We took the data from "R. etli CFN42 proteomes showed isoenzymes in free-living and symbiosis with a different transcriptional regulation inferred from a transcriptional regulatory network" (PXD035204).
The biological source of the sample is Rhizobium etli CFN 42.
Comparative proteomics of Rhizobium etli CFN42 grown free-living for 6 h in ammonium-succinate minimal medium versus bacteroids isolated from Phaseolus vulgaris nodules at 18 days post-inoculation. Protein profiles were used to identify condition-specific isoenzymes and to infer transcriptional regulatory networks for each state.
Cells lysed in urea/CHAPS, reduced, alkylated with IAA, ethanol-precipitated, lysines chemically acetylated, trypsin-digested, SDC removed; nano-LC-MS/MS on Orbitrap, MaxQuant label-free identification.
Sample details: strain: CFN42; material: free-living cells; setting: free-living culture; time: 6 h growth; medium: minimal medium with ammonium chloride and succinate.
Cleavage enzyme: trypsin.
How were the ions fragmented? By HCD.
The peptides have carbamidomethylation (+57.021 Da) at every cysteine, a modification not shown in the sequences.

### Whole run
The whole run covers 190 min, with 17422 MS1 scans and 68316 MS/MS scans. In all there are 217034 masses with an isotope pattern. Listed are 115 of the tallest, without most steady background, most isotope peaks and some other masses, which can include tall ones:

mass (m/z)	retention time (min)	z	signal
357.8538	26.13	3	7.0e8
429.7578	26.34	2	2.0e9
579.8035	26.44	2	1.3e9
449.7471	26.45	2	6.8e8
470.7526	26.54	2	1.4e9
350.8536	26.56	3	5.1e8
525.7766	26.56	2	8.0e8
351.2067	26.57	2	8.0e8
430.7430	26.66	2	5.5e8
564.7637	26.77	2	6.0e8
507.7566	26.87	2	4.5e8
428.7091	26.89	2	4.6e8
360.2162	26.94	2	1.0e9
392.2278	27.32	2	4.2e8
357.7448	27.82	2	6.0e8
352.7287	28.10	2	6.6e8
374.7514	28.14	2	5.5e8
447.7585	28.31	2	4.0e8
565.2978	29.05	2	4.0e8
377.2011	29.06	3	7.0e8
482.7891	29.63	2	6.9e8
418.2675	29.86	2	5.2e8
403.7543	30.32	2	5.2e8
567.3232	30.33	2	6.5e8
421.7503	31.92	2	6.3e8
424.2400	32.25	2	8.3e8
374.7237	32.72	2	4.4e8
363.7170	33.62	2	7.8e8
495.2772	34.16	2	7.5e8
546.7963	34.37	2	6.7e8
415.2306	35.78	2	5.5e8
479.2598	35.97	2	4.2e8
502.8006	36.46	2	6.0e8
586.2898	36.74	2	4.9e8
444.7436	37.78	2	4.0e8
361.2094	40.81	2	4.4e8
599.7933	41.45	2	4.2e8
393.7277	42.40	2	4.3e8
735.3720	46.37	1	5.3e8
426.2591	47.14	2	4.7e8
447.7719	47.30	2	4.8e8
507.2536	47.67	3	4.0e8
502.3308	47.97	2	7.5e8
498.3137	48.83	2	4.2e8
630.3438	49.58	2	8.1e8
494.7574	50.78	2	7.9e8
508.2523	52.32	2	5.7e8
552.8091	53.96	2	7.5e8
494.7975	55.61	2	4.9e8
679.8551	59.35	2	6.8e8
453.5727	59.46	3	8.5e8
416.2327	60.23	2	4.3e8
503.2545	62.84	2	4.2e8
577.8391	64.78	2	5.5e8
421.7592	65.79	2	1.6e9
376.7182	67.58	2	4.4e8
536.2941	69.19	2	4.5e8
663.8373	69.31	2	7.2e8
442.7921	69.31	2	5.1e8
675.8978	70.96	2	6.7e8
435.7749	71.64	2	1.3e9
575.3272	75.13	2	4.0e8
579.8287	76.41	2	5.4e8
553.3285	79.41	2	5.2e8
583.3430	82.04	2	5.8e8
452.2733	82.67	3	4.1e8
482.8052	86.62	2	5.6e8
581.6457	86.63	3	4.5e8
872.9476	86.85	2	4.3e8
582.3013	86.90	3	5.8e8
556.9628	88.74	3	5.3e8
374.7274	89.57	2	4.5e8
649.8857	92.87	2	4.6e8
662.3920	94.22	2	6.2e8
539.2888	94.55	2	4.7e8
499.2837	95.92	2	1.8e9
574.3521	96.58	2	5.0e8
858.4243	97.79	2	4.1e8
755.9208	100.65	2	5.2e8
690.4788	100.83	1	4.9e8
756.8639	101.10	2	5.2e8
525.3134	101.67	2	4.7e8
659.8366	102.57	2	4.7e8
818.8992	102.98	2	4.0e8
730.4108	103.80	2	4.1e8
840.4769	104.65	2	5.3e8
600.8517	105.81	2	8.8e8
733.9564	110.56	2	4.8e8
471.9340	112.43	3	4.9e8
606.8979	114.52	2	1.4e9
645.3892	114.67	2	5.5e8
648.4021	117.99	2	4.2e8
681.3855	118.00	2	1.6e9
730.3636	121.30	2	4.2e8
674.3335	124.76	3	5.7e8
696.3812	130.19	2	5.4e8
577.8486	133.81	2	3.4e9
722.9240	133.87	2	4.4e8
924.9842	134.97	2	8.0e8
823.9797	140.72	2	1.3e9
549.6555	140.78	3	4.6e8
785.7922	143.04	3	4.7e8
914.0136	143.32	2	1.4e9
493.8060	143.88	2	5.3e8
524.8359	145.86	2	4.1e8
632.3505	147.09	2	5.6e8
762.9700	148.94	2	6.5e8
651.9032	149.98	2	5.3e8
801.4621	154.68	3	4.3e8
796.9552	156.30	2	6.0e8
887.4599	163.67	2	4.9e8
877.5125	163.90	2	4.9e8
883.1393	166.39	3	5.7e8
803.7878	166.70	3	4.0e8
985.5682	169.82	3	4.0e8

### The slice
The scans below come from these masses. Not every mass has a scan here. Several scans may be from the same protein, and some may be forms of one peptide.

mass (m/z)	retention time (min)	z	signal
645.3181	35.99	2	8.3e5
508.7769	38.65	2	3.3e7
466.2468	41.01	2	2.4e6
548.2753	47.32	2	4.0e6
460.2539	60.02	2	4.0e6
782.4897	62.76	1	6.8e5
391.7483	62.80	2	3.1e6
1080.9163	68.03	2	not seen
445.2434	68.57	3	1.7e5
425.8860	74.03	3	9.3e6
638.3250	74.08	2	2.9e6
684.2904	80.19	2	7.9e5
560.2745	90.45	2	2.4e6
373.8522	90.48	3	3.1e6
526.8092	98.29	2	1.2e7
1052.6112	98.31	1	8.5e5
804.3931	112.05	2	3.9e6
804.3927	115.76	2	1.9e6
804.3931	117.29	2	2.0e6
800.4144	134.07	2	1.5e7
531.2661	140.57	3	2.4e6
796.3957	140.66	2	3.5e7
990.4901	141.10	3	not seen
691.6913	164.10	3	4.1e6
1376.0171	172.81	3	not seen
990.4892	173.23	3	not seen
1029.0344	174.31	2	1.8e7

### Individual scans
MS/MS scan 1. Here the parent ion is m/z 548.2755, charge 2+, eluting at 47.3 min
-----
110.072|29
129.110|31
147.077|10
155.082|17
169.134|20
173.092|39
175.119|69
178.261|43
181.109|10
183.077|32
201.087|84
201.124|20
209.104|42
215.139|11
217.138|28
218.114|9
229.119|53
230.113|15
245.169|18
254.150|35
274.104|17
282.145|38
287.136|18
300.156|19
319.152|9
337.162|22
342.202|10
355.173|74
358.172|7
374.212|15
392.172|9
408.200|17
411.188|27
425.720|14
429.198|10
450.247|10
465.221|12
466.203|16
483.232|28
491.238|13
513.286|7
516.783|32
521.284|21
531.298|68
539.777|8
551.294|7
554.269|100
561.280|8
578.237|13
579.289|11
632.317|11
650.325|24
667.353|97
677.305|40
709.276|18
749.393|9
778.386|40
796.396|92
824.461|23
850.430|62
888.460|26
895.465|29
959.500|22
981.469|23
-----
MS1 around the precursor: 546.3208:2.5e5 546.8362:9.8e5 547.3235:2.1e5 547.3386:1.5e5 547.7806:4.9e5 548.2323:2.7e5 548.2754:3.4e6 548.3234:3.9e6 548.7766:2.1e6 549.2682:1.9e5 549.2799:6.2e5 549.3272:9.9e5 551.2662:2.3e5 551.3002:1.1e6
Putative peptide: EAVELAQHAQ (near certain, 99%)
Protein: 4-hydroxy-tetrahydrodipicolinate synthase (dapAch2, Q2KAF2)
Fragment assignments: 110.07 imm. H, 147.08 y1, 173.09 a2, 181.11 int HA-CO, 183.08 b2-H2O, 201.09 b2, 201.12 int VE-CO, 209.10 int HA, 218.11 y2, 229.12 int VE, 282.15 b3-H2O, 300.16 b3, 337.16 y3-H2O, 342.20 int VEL, 355.17 y3, 408.20 int AQHA, 411.19 b4-H2O, 429.20 b4, 450.25 int LAQH, 465.22 y4-H2O, 466.20 y4-NH3, 483.23 y4, 554.27 y5, 650.33 y6-NH3, 667.35 y6, 778.39 y7-H2O, 796.40 y7, 895.47 y8

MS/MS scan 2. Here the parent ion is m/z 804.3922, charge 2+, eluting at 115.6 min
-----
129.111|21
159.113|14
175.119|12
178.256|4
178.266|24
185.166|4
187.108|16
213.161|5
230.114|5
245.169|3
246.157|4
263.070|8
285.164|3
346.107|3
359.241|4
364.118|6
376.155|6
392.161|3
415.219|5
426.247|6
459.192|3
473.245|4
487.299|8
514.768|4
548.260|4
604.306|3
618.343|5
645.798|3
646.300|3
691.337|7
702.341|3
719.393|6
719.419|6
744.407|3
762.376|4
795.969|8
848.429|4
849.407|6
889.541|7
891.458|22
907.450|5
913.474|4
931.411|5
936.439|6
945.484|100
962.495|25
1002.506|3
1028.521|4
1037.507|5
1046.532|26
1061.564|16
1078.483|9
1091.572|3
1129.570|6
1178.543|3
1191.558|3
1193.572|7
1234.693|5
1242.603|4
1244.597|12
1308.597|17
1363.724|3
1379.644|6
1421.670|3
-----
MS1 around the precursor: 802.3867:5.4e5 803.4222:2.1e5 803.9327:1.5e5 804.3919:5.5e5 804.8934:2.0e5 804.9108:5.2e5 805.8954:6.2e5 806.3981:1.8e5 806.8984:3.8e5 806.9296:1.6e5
Putative peptide: SVIDM(+15.99)TPETMGALAR (near certain, 99%)
Protein: 4-hydroxy-tetrahydrodipicolinate synthase (dapAch2, Q2KAF2)
Fragment assignments: 159.11 a2, 175.12 y1, 185.17 int VI-CO, 187.11 b2, 213.16 int VI, 246.16 y2, 263.07 int DM(+15.99), 346.11 int DM(+15.99)T-H2O, 359.24 y3, 364.12 int DM(+15.99)T, 376.16 int IDM(+15.99), 415.22 b4, 459.19 int PETM, 473.25 y9(2+), 487.30 y5, 514.77 y10-H2O(2+), 618.34 y6, 645.80 y12-H2O(2+), 646.30 y12-H2O(2+) iso1, 702.34 y13-H2O(2+), 719.39 y7, 848.43 y8, 945.48 y9, 1028.52 y10-H2O, 1046.53 y10, 1129.57 y11-CH4SO, 1193.57 y11, 1244.60 y12-CH4SO, 1308.60 y12, 1421.67 y13

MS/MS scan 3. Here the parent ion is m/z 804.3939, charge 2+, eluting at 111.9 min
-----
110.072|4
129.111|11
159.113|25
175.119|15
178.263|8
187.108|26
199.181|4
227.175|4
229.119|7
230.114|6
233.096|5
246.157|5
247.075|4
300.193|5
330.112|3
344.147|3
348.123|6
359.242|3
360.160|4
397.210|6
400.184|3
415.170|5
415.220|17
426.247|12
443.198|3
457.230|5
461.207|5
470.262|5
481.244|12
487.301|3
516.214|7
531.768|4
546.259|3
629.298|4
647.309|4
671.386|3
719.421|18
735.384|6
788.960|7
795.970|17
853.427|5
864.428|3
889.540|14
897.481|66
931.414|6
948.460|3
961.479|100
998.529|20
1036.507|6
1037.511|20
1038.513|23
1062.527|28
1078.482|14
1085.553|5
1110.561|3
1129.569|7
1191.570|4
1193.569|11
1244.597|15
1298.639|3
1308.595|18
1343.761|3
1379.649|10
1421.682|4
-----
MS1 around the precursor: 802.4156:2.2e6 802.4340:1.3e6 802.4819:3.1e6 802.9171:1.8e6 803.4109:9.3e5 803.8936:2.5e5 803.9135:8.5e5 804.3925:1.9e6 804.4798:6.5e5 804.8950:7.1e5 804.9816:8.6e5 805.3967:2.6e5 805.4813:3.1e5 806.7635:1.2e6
The same precursor as scan 2, but 4 min earlier. A modification may sit on another residue here, which would move the fragments between the two sites. Shared peaks include scan 2's b4, y1, y2, y3, y5, y11, y12 and y13.
Putative peptide: SVIDMTPETM(+15.99)GALAR (near certain, 99%)
Protein: 4-hydroxy-tetrahydrodipicolinate synthase (dapAch2, Q2KAF2)
Fragment assignments: 159.11 a2, 175.12 y1, 187.11 b2, 229.12 int ID, 233.10 int MT, 246.16 y2, 247.08 int DM, 300.19 b3, 330.11 int DMT-H2O, 348.12 int DMT, 359.24 y3, 360.16 int IDM, 397.21 b4-H2O, 415.22 b4, 461.21 int IDMT, 481.24 y9(2+), 487.30 y5, 531.77 y10(2+), 546.26 b5, 629.30 b6-H2O, 647.31 b6, 671.39 y7-CH4SO, 735.38 y7, 864.43 y8, 897.48 y9-CH4SO, 961.48 y9, 998.53 y10-CH4SO, 1062.53 y10, 1129.57 y11-CH4SO, 1193.57 y11, 1244.60 y12-CH4SO, 1298.64 b13-CH4SO, 1308.60 y12, 1421.68 y13

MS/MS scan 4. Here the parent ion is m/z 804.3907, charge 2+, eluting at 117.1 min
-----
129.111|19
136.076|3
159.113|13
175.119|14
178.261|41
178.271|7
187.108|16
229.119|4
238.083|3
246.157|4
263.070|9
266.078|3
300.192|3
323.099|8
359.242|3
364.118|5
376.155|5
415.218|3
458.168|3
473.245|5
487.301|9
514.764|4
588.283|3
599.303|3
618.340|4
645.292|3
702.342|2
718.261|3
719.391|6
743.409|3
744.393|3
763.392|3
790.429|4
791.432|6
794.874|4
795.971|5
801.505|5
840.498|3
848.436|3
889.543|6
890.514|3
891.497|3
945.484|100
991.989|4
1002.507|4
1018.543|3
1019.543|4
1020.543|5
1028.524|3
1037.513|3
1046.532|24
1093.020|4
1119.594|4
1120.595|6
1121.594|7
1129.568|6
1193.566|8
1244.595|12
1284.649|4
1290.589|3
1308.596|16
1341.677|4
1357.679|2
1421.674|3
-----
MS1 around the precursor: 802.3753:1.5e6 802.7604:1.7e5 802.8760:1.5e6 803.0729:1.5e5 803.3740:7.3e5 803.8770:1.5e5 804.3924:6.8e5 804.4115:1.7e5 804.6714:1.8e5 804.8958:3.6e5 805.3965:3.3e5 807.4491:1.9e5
The same precursor as scan 2, but 2 min later. Shared peaks include scan 2's y7, y8, y9, y9(2+), y10, y11, y12 and y13.
Putative peptide: SVIDM(+15.99)TPETMGALAR (near certain, 99%)
Protein: 4-hydroxy-tetrahydrodipicolinate synthase (dapAch2, Q2KAF2)
Fragment assignments: 159.11 a2, 175.12 y1, 187.11 b2, 229.12 int ID, 246.16 y2, 263.07 int DM(+15.99), 300.19 b3, 359.24 y3, 364.12 int DM(+15.99)T, 376.16 int IDM(+15.99), 415.22 b4, 473.25 y9(2+), 487.30 y5, 514.76 y10-H2O(2+), 588.28 y11-H2O(2+), 599.30 b6-CH4SO, 618.34 y6, 645.29 b6-H2O, 702.34 y13-H2O(2+), 719.39 y7, 848.44 y8, 945.48 y9, 1028.52 y10-H2O, 1046.53 y10, 1129.57 y11-CH4SO, 1193.57 y11, 1244.60 y12-CH4SO, 1290.59 y12-H2O, 1308.60 y12, 1357.68 y13-CH4SO, 1421.67 y13

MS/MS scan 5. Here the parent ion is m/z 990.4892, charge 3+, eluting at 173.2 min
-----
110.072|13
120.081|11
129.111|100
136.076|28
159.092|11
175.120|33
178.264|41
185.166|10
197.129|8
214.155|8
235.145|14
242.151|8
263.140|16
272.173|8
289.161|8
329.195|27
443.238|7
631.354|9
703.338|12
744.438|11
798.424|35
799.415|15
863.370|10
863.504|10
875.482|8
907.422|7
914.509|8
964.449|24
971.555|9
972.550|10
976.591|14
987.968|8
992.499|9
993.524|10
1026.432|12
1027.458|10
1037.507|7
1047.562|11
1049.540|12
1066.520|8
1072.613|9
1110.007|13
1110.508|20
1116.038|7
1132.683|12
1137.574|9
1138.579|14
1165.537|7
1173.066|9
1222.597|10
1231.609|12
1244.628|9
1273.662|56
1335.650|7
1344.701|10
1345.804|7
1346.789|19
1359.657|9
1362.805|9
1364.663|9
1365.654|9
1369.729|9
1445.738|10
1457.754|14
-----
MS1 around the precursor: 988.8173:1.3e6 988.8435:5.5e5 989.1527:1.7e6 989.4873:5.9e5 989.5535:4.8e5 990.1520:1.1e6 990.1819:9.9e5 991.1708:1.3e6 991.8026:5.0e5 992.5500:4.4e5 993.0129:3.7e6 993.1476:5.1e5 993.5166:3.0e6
Putative peptide: QLSGEDATALGFNAHGGVGCISVTANVAPR (toss-up, 60%)
Protein: 4-hydroxy-tetrahydrodipicolinate synthase (dapAch2, Q2KAF2), if the peptide is right
Fragment assignments: 110.07 imm. H, 120.08 imm. F, 175.12 y1, 214.16 a2, 242.15 b2, 272.17 y2, 914.51 y9, 992.50 y20(2+), 1364.66 y28(2+), 1457.75 y15

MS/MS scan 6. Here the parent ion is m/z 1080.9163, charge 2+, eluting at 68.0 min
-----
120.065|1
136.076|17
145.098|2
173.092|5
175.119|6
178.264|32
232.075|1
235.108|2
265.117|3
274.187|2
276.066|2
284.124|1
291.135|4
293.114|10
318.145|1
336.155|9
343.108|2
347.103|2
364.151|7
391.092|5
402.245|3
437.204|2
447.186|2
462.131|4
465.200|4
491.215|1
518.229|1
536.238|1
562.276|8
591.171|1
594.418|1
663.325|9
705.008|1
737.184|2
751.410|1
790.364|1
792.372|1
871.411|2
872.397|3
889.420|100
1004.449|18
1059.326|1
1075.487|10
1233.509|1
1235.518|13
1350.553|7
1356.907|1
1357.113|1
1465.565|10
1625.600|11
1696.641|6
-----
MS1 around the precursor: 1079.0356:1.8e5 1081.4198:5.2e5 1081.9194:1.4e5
Putative peptide: TAYEACDDCADPETCQVR (near certain, 99%)
Protein: Hypothetical conserved protein (RHE_CH03364, Q2K4V9)
Fragment assignments: 136.08 imm. Y, 145.10 a2, 173.09 b2, 175.12 y1, 232.08 int AC, 235.11 int AY, 265.12 int YE-CO, 274.19 y2, 276.07 int CD, 284.12 int ADP, 293.11 int YE, 318.15 b3-H2O, 336.16 b3, 347.10 int ACD, 364.15 int AYE, 391.09 int CDD, 402.25 y3, 437.20 a4, 447.19 b4-H2O, 462.13 int ACDD, 465.20 b4, 518.23 b5-H2O, 536.24 b5, 562.28 y4, 663.33 y5, 792.37 y6, 871.41 y7-H2O, 872.40 y7-NH3, 889.42 y7, 1004.45 y8, 1075.49 y9, 1235.52 y10, 1350.55 y11, 1465.57 y12, 1625.60 y13, 1696.64 y14

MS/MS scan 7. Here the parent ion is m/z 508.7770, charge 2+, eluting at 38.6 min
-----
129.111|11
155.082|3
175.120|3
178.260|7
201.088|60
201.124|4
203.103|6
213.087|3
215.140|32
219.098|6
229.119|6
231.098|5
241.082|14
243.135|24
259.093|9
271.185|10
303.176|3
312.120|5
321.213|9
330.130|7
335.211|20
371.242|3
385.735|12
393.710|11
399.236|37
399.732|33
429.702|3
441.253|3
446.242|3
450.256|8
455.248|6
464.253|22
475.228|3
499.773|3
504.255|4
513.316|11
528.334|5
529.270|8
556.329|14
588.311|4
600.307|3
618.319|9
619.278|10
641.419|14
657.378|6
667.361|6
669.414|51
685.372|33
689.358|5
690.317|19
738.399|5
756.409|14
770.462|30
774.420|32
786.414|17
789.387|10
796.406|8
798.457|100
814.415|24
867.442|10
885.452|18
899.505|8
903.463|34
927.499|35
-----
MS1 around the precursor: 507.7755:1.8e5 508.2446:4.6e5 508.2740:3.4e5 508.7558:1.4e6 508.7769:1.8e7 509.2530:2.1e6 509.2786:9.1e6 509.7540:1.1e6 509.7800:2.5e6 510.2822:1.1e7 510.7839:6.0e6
Putative peptide: IERVSEQR (toss-up, 40%)
Protein: 4-hydroxy-tetrahydrodipicolinate synthase (dapAch2, Q2KAF2), if the peptide is right
Fragment assignments: 175.12 y1, 215.14 a2, 243.14 b2, 303.18 y2, 371.24 a3, 399.24 b3, 499.77 p-H2O(2+), 600.31 y5-H2O, 618.32 y5, 756.41 y6-H2O, 774.42 y6, 885.45 y7-H2O, 903.46 y7

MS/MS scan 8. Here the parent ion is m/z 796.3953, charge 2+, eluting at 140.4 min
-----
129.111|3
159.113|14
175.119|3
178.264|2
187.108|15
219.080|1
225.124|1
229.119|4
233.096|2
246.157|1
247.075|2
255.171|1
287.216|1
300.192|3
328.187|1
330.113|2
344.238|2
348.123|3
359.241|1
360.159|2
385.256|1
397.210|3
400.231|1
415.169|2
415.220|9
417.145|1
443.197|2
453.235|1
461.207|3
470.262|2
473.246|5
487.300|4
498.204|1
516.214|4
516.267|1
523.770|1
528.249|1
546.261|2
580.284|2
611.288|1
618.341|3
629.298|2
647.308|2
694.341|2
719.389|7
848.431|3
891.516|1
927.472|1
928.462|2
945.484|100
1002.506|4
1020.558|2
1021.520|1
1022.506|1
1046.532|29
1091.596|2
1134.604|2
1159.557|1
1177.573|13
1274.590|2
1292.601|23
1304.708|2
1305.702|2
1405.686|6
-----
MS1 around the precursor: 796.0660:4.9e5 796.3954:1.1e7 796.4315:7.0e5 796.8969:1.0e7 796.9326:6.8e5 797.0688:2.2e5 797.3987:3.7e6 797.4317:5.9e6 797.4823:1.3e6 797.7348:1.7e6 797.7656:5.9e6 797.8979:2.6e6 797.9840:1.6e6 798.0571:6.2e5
Compared with scan 4, this peptide measures about 15.99 Da lighter. Shared peaks include that scan's y3, y5, y6, y7, y8, y9, y9(2+) and y10. Moved by the same mass: that scan's y11 to 1177.57, y12 to 1292.60, y13 to 1405.69.
Putative peptide: SVIDMTPETMGALAR (near certain, 99%)
Protein: 4-hydroxy-tetrahydrodipicolinate synthase (dapAch2, Q2KAF2)
Fragment assignments: 159.11 a2, 175.12 y1, 187.11 b2, 219.08 int DM-CO, 229.12 int ID, 233.10 int MT, 246.16 y2, 247.08 int DM, 300.19 b3, 328.19 int VID, 330.11 int DMT-H2O, 348.12 int DMT, 359.24 y3, 360.16 int IDM, 397.21 b4-H2O, 415.22 b4, 461.21 int IDMT, 473.25 y9(2+), 487.30 y5, 516.21 int PETMG, 523.77 y10(2+), 528.25 b5-H2O, 546.26 b5, 580.28 y11-H2O(2+), 618.34 y6, 629.30 b6-H2O, 647.31 b6, 694.34 y13-H2O(2+), 719.39 y7, 848.43 y8, 927.47 y9-H2O, 928.46 y9-NH3, 945.48 y9, 1046.53 y10, 1159.56 y11-H2O, 1177.57 y11, 1274.59 y12-H2O, 1292.60 y12, 1405.69 y13

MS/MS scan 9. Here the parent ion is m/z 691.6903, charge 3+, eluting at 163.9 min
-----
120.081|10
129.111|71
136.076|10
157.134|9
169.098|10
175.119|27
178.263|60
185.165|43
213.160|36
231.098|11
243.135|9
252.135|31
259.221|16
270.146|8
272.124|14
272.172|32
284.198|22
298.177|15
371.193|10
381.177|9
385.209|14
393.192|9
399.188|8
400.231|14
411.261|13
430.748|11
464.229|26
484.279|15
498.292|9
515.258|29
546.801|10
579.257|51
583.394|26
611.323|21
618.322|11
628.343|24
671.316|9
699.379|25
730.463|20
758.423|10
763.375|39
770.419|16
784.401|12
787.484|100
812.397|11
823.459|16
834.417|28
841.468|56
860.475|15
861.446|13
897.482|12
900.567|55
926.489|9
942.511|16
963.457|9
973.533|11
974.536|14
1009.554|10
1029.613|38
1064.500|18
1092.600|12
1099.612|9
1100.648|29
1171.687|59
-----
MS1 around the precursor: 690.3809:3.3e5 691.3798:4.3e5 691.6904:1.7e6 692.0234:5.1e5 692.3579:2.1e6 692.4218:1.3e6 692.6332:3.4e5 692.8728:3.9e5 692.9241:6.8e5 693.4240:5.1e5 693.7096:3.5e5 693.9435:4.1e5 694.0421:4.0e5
Putative peptide: SPLLSTLEPATEAAIDAAM(+15.99)R (near certain, 99%)
Protein: 4-hydroxy-tetrahydrodipicolinate synthase (dapAch2, Q2KAF2)
Fragment assignments: 175.12 y1, 252.14 int PAT-H2O, 270.15 int PAT, 272.12 int EAA, 298.18 b3, 371.19 int AAID, 385.21 int EAAI, 393.19 y3, 399.19 int EPAT, 400.23 y4-CH4SO, 411.26 b4, 464.23 y4, 498.29 b5, 515.26 y5-CH4SO, 579.26 y5, 628.34 y6-CH4SO, 699.38 y7-CH4SO, 763.38 y7, 770.42 y8-CH4SO, 823.46 b8-H2O, 834.42 y8, 841.47 b8, 963.46 y9, 1009.55 b10, 1064.50 y10, 1092.60 b11-H2O

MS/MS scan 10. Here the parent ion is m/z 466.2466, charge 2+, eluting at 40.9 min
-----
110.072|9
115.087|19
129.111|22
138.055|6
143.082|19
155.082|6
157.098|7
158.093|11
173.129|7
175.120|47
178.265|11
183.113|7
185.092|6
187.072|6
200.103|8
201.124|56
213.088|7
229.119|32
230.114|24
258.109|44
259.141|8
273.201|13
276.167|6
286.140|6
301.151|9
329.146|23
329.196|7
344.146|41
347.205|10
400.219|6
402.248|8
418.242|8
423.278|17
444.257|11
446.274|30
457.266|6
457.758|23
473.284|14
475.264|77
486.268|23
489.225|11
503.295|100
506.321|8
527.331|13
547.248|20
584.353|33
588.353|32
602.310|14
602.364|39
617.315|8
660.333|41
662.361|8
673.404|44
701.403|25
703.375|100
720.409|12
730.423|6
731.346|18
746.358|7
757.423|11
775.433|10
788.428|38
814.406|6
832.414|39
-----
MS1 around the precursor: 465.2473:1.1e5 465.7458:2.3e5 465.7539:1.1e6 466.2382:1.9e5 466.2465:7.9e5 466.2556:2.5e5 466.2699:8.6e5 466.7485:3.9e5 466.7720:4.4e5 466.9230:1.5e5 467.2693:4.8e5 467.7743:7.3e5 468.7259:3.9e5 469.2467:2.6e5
Putative peptide: VEDIGAATR (near certain, 99%)
Protein: Nucleoside-diphosphate-sugar epimerase protein (RHE_CH00307, Q2KDF7)
Fragment assignments: 158.09 y1-NH3, 175.12 y1, 200.10 int GAA, 201.12 a2, 229.12 b2, 259.14 y2-NH3, 276.17 y2, 286.14 int DIG, 301.15 int GAAT, 329.20 y3-H2O, 344.15 b3, 347.21 y3, 418.24 y4, 475.26 y5, 588.35 y6, 703.38 y7, 814.41 y8-H2O, 832.41 y8
Looks chimeric with: AADAVGAVTR/2 at m/z 465.75, with 143.08 b2, 258.11 b3, 329.15 b4, 446.27 y4, 503.30 y5, 602.36 y6, 673.40 y7, 788.43 y8

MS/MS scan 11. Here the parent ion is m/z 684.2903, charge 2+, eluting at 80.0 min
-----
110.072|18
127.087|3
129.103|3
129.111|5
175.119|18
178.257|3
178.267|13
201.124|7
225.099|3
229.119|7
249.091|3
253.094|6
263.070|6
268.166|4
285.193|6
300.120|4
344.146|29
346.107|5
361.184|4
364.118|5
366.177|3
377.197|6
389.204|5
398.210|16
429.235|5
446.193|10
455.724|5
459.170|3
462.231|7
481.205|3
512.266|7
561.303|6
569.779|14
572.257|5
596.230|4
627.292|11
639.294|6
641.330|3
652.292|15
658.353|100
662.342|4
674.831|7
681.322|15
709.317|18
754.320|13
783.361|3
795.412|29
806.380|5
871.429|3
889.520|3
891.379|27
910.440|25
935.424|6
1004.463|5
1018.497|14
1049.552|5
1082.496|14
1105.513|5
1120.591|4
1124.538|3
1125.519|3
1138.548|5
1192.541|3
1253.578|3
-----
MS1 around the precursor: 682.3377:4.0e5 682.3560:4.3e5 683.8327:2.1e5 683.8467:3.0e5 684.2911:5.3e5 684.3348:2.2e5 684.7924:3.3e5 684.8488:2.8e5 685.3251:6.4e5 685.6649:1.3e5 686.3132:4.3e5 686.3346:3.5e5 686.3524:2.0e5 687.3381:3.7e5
Putative peptide: DM(+15.99)TIHDFDMAR (near certain, 99%)
Protein: Myo-inositol 2-dehydrogenase protein (idhA, Q2K5F0)
Fragment assignments: 110.07 imm. H, 175.12 y1, 263.07 b2, 300.12 b3-CH4SO, 346.11 b3-H2O, 364.12 b3, 366.18 int IHD, 377.20 y3, 446.19 y7(2+), 639.29 y5, 652.29 p-CH4SO(2+), 754.32 y6, 891.38 y7, 1004.46 y8, 1105.51 y9

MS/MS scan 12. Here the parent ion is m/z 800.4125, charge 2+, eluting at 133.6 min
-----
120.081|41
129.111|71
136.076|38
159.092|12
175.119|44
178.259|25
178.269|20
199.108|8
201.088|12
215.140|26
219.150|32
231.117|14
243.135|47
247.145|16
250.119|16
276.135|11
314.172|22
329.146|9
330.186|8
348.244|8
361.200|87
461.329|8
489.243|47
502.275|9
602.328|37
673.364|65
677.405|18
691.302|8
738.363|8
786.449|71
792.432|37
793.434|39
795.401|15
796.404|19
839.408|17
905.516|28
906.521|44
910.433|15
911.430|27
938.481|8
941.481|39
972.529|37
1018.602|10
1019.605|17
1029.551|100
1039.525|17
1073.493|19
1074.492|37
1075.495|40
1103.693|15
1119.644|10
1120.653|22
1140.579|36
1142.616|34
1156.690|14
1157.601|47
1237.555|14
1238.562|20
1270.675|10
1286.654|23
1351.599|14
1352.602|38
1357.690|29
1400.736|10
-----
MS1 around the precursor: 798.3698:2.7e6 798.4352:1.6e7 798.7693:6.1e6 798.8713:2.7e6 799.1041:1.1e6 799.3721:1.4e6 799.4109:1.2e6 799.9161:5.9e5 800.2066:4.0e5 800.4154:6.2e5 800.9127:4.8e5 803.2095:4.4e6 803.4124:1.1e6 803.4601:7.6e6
Putative peptide: LEAEQGWLALGQER (near certain, 99%)
Protein: Nucleoside-diphosphate-sugar epimerase protein (RHE_CH00307, Q2KDF7)
Fragment assignments: 159.09 imm. W, 175.12 y1, 215.14 a2, 243.14 b2, 314.17 b3, 329.15 int AEQ, 489.24 y4, 602.33 y5, 673.36 y6, 786.45 y7, 910.43 b8-NH3, 972.53 y8, 1029.55 y9, 1140.58 y10-NH3, 1157.60 y10, 1286.65 y11, 1357.69 y12

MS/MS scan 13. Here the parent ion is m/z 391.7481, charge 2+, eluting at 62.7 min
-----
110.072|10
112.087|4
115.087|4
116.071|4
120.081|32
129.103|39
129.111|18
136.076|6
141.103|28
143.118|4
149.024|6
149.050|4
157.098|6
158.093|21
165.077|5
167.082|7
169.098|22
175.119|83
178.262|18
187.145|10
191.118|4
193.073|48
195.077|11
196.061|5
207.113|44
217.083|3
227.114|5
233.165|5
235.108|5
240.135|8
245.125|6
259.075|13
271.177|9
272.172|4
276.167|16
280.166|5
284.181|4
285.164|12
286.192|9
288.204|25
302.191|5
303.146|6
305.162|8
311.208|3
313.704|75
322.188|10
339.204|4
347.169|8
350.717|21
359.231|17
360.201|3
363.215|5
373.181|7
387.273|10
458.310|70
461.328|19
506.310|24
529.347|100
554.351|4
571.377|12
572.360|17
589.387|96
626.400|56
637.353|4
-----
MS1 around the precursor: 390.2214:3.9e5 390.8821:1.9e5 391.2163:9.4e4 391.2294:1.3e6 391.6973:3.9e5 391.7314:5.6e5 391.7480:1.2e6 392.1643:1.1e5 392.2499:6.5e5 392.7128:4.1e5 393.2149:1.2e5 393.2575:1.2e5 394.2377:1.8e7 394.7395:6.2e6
Putative peptide: GVPAAVLR (very likely, 95%)
Protein: Nucleoside-diphosphate-sugar epimerase protein (RHE_CH00307, Q2KDF7)
Fragment assignments: 112.09 imm. R-NH3, 129.10 a2, 141.10 int PA-CO, 157.10 b2, 158.09 y1-NH3, 169.10 int PA, 175.12 y1, 240.14 int PAA, 271.18 y2-NH3, 288.20 y2, 313.70 y6(2+), 339.20 int VPAA, 387.27 y3, 458.31 y4, 529.35 y5, 626.40 y6

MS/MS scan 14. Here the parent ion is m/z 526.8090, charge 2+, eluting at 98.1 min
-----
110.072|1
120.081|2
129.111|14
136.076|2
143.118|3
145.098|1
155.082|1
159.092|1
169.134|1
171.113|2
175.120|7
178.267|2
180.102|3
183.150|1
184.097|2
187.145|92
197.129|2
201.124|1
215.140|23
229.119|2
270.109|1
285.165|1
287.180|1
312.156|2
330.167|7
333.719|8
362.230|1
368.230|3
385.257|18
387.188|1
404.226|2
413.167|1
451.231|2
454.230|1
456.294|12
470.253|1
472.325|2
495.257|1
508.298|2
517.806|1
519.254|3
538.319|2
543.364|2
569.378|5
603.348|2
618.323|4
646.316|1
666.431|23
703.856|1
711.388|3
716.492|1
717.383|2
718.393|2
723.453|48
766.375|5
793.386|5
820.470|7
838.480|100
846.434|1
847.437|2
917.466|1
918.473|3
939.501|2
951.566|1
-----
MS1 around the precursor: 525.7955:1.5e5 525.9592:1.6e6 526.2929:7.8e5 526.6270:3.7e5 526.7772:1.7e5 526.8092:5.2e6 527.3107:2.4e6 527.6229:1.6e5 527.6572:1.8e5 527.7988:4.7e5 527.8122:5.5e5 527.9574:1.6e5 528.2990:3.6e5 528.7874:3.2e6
Putative peptide: TLDGPLAPIR (near certain, 99%)
Protein: Hypothetical conserved protein (RHE_CH03364, Q2K4V9)
Fragment assignments: 155.08 int GP, 175.12 y1, 187.15 a2, 197.13 b2-H2O, 201.12 int LD-CO, 215.14 b2, 229.12 int LD, 270.11 int DGP, 312.16 b3-H2O, 330.17 b3, 333.72 y6(2+), 362.23 y7(2+), 368.23 y3-NH3, 385.26 y3, 387.19 b4, 456.29 y4, 517.81 p-H2O(2+), 569.38 y5, 666.43 y6, 723.45 y7, 820.47 y8-H2O, 838.48 y8, 951.57 y9

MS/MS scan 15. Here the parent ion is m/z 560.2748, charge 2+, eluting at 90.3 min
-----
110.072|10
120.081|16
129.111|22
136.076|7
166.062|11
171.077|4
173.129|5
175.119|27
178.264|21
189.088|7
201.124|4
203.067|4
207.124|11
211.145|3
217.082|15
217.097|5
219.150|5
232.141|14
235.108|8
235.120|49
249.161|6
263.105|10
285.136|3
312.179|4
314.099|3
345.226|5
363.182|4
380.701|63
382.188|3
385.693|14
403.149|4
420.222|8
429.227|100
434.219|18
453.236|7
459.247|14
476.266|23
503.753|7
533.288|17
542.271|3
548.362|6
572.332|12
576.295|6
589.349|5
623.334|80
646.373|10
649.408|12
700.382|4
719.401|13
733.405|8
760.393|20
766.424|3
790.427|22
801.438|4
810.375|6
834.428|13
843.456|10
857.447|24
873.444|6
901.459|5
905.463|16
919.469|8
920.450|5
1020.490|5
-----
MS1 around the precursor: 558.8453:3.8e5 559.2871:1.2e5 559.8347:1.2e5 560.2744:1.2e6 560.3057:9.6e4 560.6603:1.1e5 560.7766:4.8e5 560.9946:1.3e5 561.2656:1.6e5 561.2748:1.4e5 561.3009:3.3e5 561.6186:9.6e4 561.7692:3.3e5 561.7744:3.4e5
Putative peptide: FDPHFMAVR (near certain, 99%)
Protein: Myo-inositol 2-dehydrogenase protein (idhA, Q2K5F0)
Fragment assignments: 110.07 imm. H, 120.08 imm. F, 175.12 y1, 207.12 int PH-CO, 235.11 a2, 235.12 int PH, 263.11 b2, 285.14 int HF, 345.23 y3, 380.70 y6(2+), 382.19 int PHF, 429.23 y7(2+), 476.27 y4, 623.33 y5, 760.39 y6, 857.45 y7
Looks chimeric with: TDADFIFHR/2 at m/z 561.27, with 217.08 b2, 312.18 y2, 403.15 b4, 459.25 y3, 572.33 y4, 719.40 y5, 834.43 y6, 905.46 y7, 1020.49 y8

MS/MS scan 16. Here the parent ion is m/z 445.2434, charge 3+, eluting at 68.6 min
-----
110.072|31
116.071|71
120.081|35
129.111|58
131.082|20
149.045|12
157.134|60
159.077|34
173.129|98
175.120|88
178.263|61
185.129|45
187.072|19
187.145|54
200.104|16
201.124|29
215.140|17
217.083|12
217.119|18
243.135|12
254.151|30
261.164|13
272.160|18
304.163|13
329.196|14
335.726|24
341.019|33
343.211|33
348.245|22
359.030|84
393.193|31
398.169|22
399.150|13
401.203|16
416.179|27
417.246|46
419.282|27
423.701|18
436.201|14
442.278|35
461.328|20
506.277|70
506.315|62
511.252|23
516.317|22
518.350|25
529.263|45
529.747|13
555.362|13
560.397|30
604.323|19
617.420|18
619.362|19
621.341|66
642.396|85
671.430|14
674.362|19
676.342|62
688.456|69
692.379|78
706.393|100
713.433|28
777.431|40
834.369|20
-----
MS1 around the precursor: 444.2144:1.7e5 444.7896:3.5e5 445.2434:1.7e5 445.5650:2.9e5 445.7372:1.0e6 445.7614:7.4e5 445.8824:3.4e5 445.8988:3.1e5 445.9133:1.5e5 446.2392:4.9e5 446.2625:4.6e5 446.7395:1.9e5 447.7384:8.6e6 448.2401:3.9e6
Putative peptide: no reliable match

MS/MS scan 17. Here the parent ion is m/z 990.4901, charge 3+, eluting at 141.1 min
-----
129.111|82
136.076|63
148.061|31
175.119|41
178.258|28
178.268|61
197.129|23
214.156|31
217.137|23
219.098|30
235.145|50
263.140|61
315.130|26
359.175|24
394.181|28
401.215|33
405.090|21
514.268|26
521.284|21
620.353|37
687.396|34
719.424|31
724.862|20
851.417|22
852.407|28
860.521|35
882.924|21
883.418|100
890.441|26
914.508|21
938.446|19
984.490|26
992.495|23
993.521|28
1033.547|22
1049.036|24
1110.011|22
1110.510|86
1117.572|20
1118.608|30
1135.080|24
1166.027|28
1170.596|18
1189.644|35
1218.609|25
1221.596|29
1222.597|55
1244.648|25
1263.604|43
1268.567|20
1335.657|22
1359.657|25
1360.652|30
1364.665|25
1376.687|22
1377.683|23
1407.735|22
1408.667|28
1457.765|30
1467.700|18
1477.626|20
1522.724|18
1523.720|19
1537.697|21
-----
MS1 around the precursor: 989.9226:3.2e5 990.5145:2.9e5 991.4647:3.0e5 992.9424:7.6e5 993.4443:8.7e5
Putative peptide: QLSGEDATALGFNAHGGVGCISVTANVAPR (very likely, 90%)
Protein: 4-hydroxy-tetrahydrodipicolinate synthase (dapAch2, Q2KAF2)
Fragment assignments: 175.12 y1, 214.16 a2, 882.92 b19-H2O(2+), 883.42 b19-NH3(2+), 890.44 y18(2+), 914.51 y9, 984.49 p-H2O(3+), 992.50 y20(2+), 1049.04 y21(2+), 1135.08 y23(2+), 1170.60 y24(2+), 1244.65 y12, 1364.67 y28(2+), 1457.77 y15

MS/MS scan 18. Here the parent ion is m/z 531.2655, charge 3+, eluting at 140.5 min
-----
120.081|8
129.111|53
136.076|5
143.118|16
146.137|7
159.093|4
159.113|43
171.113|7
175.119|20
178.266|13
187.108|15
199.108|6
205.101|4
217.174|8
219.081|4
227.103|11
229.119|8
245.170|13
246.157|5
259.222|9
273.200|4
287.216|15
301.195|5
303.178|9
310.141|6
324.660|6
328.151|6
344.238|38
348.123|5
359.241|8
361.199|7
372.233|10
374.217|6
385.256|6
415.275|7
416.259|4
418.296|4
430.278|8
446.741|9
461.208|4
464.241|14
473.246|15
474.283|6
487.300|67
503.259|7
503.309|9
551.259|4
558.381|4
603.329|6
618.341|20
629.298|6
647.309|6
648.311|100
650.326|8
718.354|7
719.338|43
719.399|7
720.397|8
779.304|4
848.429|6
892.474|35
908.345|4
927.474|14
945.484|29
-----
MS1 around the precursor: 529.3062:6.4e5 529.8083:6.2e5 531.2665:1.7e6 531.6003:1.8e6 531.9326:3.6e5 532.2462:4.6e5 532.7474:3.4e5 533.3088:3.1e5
The same neutral mass as scan 8, in a different charge state and at about the same time. The peaks in common include that scan's y1, y2, y3, y5, y6, y8, y9 and y9(2+).
Putative peptide: SVIDMTPETMGALAR (near certain, 99%)
Protein: 4-hydroxy-tetrahydrodipicolinate synthase (dapAch2, Q2KAF2)
Fragment assignments: 159.11 a2, 175.12 y1, 187.11 b2, 246.16 y2, 310.14 int TPE-H2O, 328.15 int TPE, 348.12 int DMT, 359.24 y3, 430.28 y4, 461.21 int IDMT, 464.24 y9-H2O(2+), 473.25 y9(2+), 487.30 y5, 618.34 y6, 629.30 b6-H2O, 647.31 b6, 848.43 y8, 927.47 y9-H2O, 945.48 y9

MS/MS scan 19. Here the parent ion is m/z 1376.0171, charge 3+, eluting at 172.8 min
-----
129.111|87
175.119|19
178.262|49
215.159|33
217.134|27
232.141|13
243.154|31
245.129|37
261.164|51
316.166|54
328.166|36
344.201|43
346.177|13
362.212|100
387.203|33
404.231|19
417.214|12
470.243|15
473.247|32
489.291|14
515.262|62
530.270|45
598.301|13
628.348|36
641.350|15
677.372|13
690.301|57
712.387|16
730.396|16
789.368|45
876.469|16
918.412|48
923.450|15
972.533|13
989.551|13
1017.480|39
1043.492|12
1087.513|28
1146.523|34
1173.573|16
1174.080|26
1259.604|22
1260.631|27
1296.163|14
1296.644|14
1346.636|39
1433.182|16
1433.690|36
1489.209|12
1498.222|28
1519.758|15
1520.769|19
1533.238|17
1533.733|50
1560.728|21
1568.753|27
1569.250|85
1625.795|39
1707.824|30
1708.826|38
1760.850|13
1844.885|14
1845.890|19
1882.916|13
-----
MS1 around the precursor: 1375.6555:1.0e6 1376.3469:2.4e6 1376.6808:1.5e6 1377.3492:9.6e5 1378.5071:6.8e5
Putative peptide: no confident match

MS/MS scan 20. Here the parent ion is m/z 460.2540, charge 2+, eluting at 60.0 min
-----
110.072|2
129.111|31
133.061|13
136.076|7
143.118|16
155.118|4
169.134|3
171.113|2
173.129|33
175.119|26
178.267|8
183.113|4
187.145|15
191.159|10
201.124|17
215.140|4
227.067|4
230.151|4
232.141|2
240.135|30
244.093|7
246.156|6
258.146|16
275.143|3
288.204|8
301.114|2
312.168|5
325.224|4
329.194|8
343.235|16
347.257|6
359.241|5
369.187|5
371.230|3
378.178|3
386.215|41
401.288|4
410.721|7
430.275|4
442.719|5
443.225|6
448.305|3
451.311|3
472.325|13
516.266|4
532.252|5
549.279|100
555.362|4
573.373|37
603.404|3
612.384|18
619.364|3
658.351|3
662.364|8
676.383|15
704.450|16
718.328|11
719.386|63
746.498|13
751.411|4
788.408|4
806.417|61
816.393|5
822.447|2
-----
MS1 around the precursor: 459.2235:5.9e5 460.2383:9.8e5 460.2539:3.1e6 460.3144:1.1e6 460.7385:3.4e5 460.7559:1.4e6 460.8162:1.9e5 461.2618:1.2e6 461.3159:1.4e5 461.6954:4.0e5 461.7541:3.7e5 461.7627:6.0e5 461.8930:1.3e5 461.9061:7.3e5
Putative peptide: LSGIYGPGR (near certain, 99%)
Protein: Nucleoside-diphosphate-sugar epimerase protein (RHE_CH00307, Q2KDF7)
Fragment assignments: 136.08 imm. Y, 143.12 int GI-CO, 171.11 int GI, 173.13 a2, 175.12 y1, 183.11 b2-H2O, 201.12 b2, 230.15 a3, 232.14 y2, 240.14 b3-H2O, 258.15 b3, 275.14 y5(2+), 312.17 y3-NH3, 329.19 y3, 343.24 a4, 369.19 y4-NH3, 371.23 b4, 386.22 y4, 532.25 y5-NH3, 549.28 y5, 662.36 y6, 719.39 y7, 788.41 y8-H2O, 806.42 y8

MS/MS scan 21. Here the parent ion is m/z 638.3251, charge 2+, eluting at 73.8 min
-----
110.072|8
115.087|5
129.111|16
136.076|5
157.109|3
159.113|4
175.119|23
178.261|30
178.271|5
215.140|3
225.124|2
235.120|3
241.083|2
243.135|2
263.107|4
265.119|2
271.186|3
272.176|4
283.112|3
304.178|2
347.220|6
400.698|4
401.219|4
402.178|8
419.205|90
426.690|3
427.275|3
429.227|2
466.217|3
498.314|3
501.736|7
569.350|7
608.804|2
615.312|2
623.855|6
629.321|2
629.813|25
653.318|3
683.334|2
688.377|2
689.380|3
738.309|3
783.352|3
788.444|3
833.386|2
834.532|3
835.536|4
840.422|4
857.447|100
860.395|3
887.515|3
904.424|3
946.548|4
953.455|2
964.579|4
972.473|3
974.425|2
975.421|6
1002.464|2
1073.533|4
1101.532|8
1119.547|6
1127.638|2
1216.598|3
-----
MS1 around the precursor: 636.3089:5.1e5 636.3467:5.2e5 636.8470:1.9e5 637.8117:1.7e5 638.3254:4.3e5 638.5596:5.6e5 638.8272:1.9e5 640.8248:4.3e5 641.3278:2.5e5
Against scan 15, this peptide measures about 156.10 Da heavier. The peaks in common include that scan's y1, y7 and y7(2+). Moved by the same mass: scan 15's b2 to 419.21 (b3 here).
Putative peptide: RFDPHFMAVR (near certain, 99%)
Protein: Myo-inositol 2-dehydrogenase protein (idhA, Q2K5F0)
Fragment assignments: 110.07 imm. H, 157.11 y1-H2O, 175.12 y1, 235.12 int PH, 304.18 b2, 400.70 b6(2+), 402.18 b3-NH3, 419.21 b3, 429.23 y7(2+), 466.22 b7(2+), 501.74 b8(2+), 629.32 p-H2O(2+), 629.81 p-NH3(2+), 653.32 b5, 683.33 int PHFMAV, 840.42 y7-NH3, 857.45 y7, 972.47 y8, 1002.46 b8, 1073.53 a9, 1101.53 b9, 1119.55 y9

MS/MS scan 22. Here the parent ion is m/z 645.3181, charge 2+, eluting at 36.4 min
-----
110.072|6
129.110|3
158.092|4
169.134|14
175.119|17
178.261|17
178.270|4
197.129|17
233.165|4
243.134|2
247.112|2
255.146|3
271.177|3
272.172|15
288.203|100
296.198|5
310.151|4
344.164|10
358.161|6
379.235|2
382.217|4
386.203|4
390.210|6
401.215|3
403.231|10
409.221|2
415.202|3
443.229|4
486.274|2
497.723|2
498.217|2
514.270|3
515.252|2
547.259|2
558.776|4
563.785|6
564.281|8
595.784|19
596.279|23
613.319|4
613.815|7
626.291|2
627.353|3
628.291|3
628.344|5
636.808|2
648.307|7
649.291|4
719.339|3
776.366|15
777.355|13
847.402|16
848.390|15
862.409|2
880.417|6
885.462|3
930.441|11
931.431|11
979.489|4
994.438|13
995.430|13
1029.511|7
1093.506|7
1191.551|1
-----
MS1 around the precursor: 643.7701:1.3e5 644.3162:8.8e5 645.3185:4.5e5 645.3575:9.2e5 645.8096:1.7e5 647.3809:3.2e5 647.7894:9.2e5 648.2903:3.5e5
Putative peptide: VPVM(+15.99)AGAGSNNTR (near certain, 99%)
Protein: 4-hydroxy-tetrahydrodipicolinate synthase (dapAch2, Q2KAF2)
Fragment assignments: 158.09 y1-NH3, 169.13 a2, 175.12 y1, 197.13 b2, 296.20 b3, 344.16 int PVM(+15.99), 379.24 b4-CH4SO, 390.21 y3, 415.20 y9-H2O(2+), 443.23 b4, 486.27 a5, 497.72 y10(2+), 514.27 b5, 547.26 y11(2+), 563.79 y12-CH4SO(2+), 595.78 y12(2+), 613.32 p-CH4SO(2+), 636.81 p-NH3(2+), 648.31 y6, 719.34 y7, 776.37 y8, 847.40 y9, 930.44 y10-CH4SO, 994.44 y10, 1029.51 y11-CH4SO, 1093.51 y11

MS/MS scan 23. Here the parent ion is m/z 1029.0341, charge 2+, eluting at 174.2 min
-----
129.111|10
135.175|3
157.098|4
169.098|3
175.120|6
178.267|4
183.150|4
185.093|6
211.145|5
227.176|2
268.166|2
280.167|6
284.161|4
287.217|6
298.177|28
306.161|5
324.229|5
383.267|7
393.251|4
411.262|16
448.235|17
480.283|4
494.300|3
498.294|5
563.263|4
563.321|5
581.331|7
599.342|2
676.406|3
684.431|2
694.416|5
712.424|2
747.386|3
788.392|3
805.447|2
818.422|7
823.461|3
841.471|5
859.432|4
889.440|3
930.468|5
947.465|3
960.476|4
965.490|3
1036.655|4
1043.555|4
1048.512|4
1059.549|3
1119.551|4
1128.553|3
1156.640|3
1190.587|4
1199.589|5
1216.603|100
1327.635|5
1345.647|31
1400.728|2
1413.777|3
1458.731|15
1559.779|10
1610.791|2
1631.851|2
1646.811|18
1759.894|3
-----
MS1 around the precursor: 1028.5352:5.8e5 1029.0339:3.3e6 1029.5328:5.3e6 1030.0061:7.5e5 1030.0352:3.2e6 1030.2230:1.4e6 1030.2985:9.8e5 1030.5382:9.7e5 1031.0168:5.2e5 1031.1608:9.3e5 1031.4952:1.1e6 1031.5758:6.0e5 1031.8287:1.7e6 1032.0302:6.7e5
Against scan 9, this peptide measures about 16.00 Da lighter. The peaks in common include that scan's b3, b4, b5, b8 and y1. Moved by the same mass: that scan's y4 to 448.24, y5 to 563.26, y7 to 747.39, y8 to 818.42, y9 to 947.47.
Putative peptide: SPLLSTLEPATEAAIDAAMR (near certain, 99%)
Protein: 4-hydroxy-tetrahydrodipicolinate synthase (dapAch2, Q2KAF2)
Fragment assignments: 157.10 a2, 169.10 int PA, 175.12 y1, 183.15 int PL-CO, 185.09 b2, 211.15 int PL, 227.18 int LL, 280.17 b3-H2O, 298.18 b3, 306.16 y2, 324.23 int PLL, 383.27 a4, 393.25 b4-H2O, 411.26 b4, 448.24 y4, 480.28 b5-H2O, 498.29 b5, 563.26 y5, 581.33 b6-H2O, 599.34 b6, 684.43 a7, 694.42 b7-H2O, 712.42 b7, 747.39 y7, 818.42 y8, 823.46 b8-H2O, 841.47 b8, 947.47 y9, 1048.51 y10, 1119.55 y11, 1216.60 y12, 1327.64 y13-H2O, 1345.65 y13, 1458.73 y14, 1559.78 y15, 1646.81 y16, 1759.89 y17

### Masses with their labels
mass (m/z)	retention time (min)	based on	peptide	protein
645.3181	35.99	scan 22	VPVM(+15.99)AGAGSNNTR	dapAch2
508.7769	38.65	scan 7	IERVSEQR (only a guess)	dapAch2, if the peptide is right
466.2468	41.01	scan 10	VEDIGAATR	Nucleoside-diphosphate-sugar epimerase protein (Q2KDF7)
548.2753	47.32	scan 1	EAVELAQHAQ	dapAch2
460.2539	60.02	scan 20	LSGIYGPGR	Nucleoside-diphosphate-sugar epimerase protein (Q2KDF7)
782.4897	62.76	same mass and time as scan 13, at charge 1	GVPAAVLR	Nucleoside-diphosphate-sugar epimerase protein (Q2KDF7)
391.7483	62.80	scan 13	GVPAAVLR	Nucleoside-diphosphate-sugar epimerase protein (Q2KDF7)
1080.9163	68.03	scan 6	TAYEACDDCADPETCQVR	Hypothetical conserved protein (Q2K4V9)
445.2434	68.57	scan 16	unknown	-
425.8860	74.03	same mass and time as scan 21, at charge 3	RFDPHFMAVR	idhA
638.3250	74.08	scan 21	RFDPHFMAVR	idhA
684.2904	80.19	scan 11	DM(+15.99)TIHDFDMAR	idhA
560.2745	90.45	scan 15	FDPHFMAVR	idhA
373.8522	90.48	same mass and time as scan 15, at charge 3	FDPHFMAVR	idhA
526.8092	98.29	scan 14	TLDGPLAPIR	Hypothetical conserved protein (Q2K4V9)
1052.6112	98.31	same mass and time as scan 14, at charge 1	TLDGPLAPIR	Hypothetical conserved protein (Q2K4V9)
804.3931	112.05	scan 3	SVIDMTPETM(+15.99)GALAR	dapAch2
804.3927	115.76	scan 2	SVIDM(+15.99)TPETMGALAR	dapAch2
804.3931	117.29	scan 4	SVIDM(+15.99)TPETMGALAR	dapAch2
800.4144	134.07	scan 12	LEAEQGWLALGQER	Nucleoside-diphosphate-sugar epimerase protein (Q2KDF7)
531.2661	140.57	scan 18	SVIDMTPETMGALAR	dapAch2
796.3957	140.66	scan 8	SVIDMTPETMGALAR	dapAch2
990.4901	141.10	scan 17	QLSGEDATALGFNAHGGVGCISVTANVAPR	dapAch2
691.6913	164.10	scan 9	SPLLSTLEPATEAAIDAAM(+15.99)R	dapAch2
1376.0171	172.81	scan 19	unknown	-
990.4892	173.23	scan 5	QLSGEDATALGFNAHGGVGCISVTANVAPR (uncertain)	dapAch2, if the peptide is right
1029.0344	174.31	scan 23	SPLLSTLEPATEAAIDAAMR	dapAch2

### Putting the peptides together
- Scans 1, 2, 3, 4, 8, 9, 17, 18, 22 and 23: 5 peptides of 4-hydroxy-tetrahydrodipicolinate synthase (dapAch2, Q2KAF2). These scans cover residues 71-93, 139-153, 184-213 and 269-288 of its 294 residues. Scans 5 and 7 may belong here too.
- Scans 6 and 14: 2 peptides of Hypothetical conserved protein (RHE_CH03364, Q2K4V9). These scans cover residues 81-90 and 95-112 of its 154 residues.
- Scans 10, 12, 13 and 20: 4 peptides of Nucleoside-diphosphate-sugar epimerase protein (RHE_CH00307, Q2KDF7). These scans cover residues 132-162 and 188-196 of its 289 residues.
- Scans 11, 15 and 21: 3 peptides of Myo-inositol 2-dehydrogenase protein (idhA, Q2K5F0). These scans cover residues 123-132 and 170-180 of its 330 residues.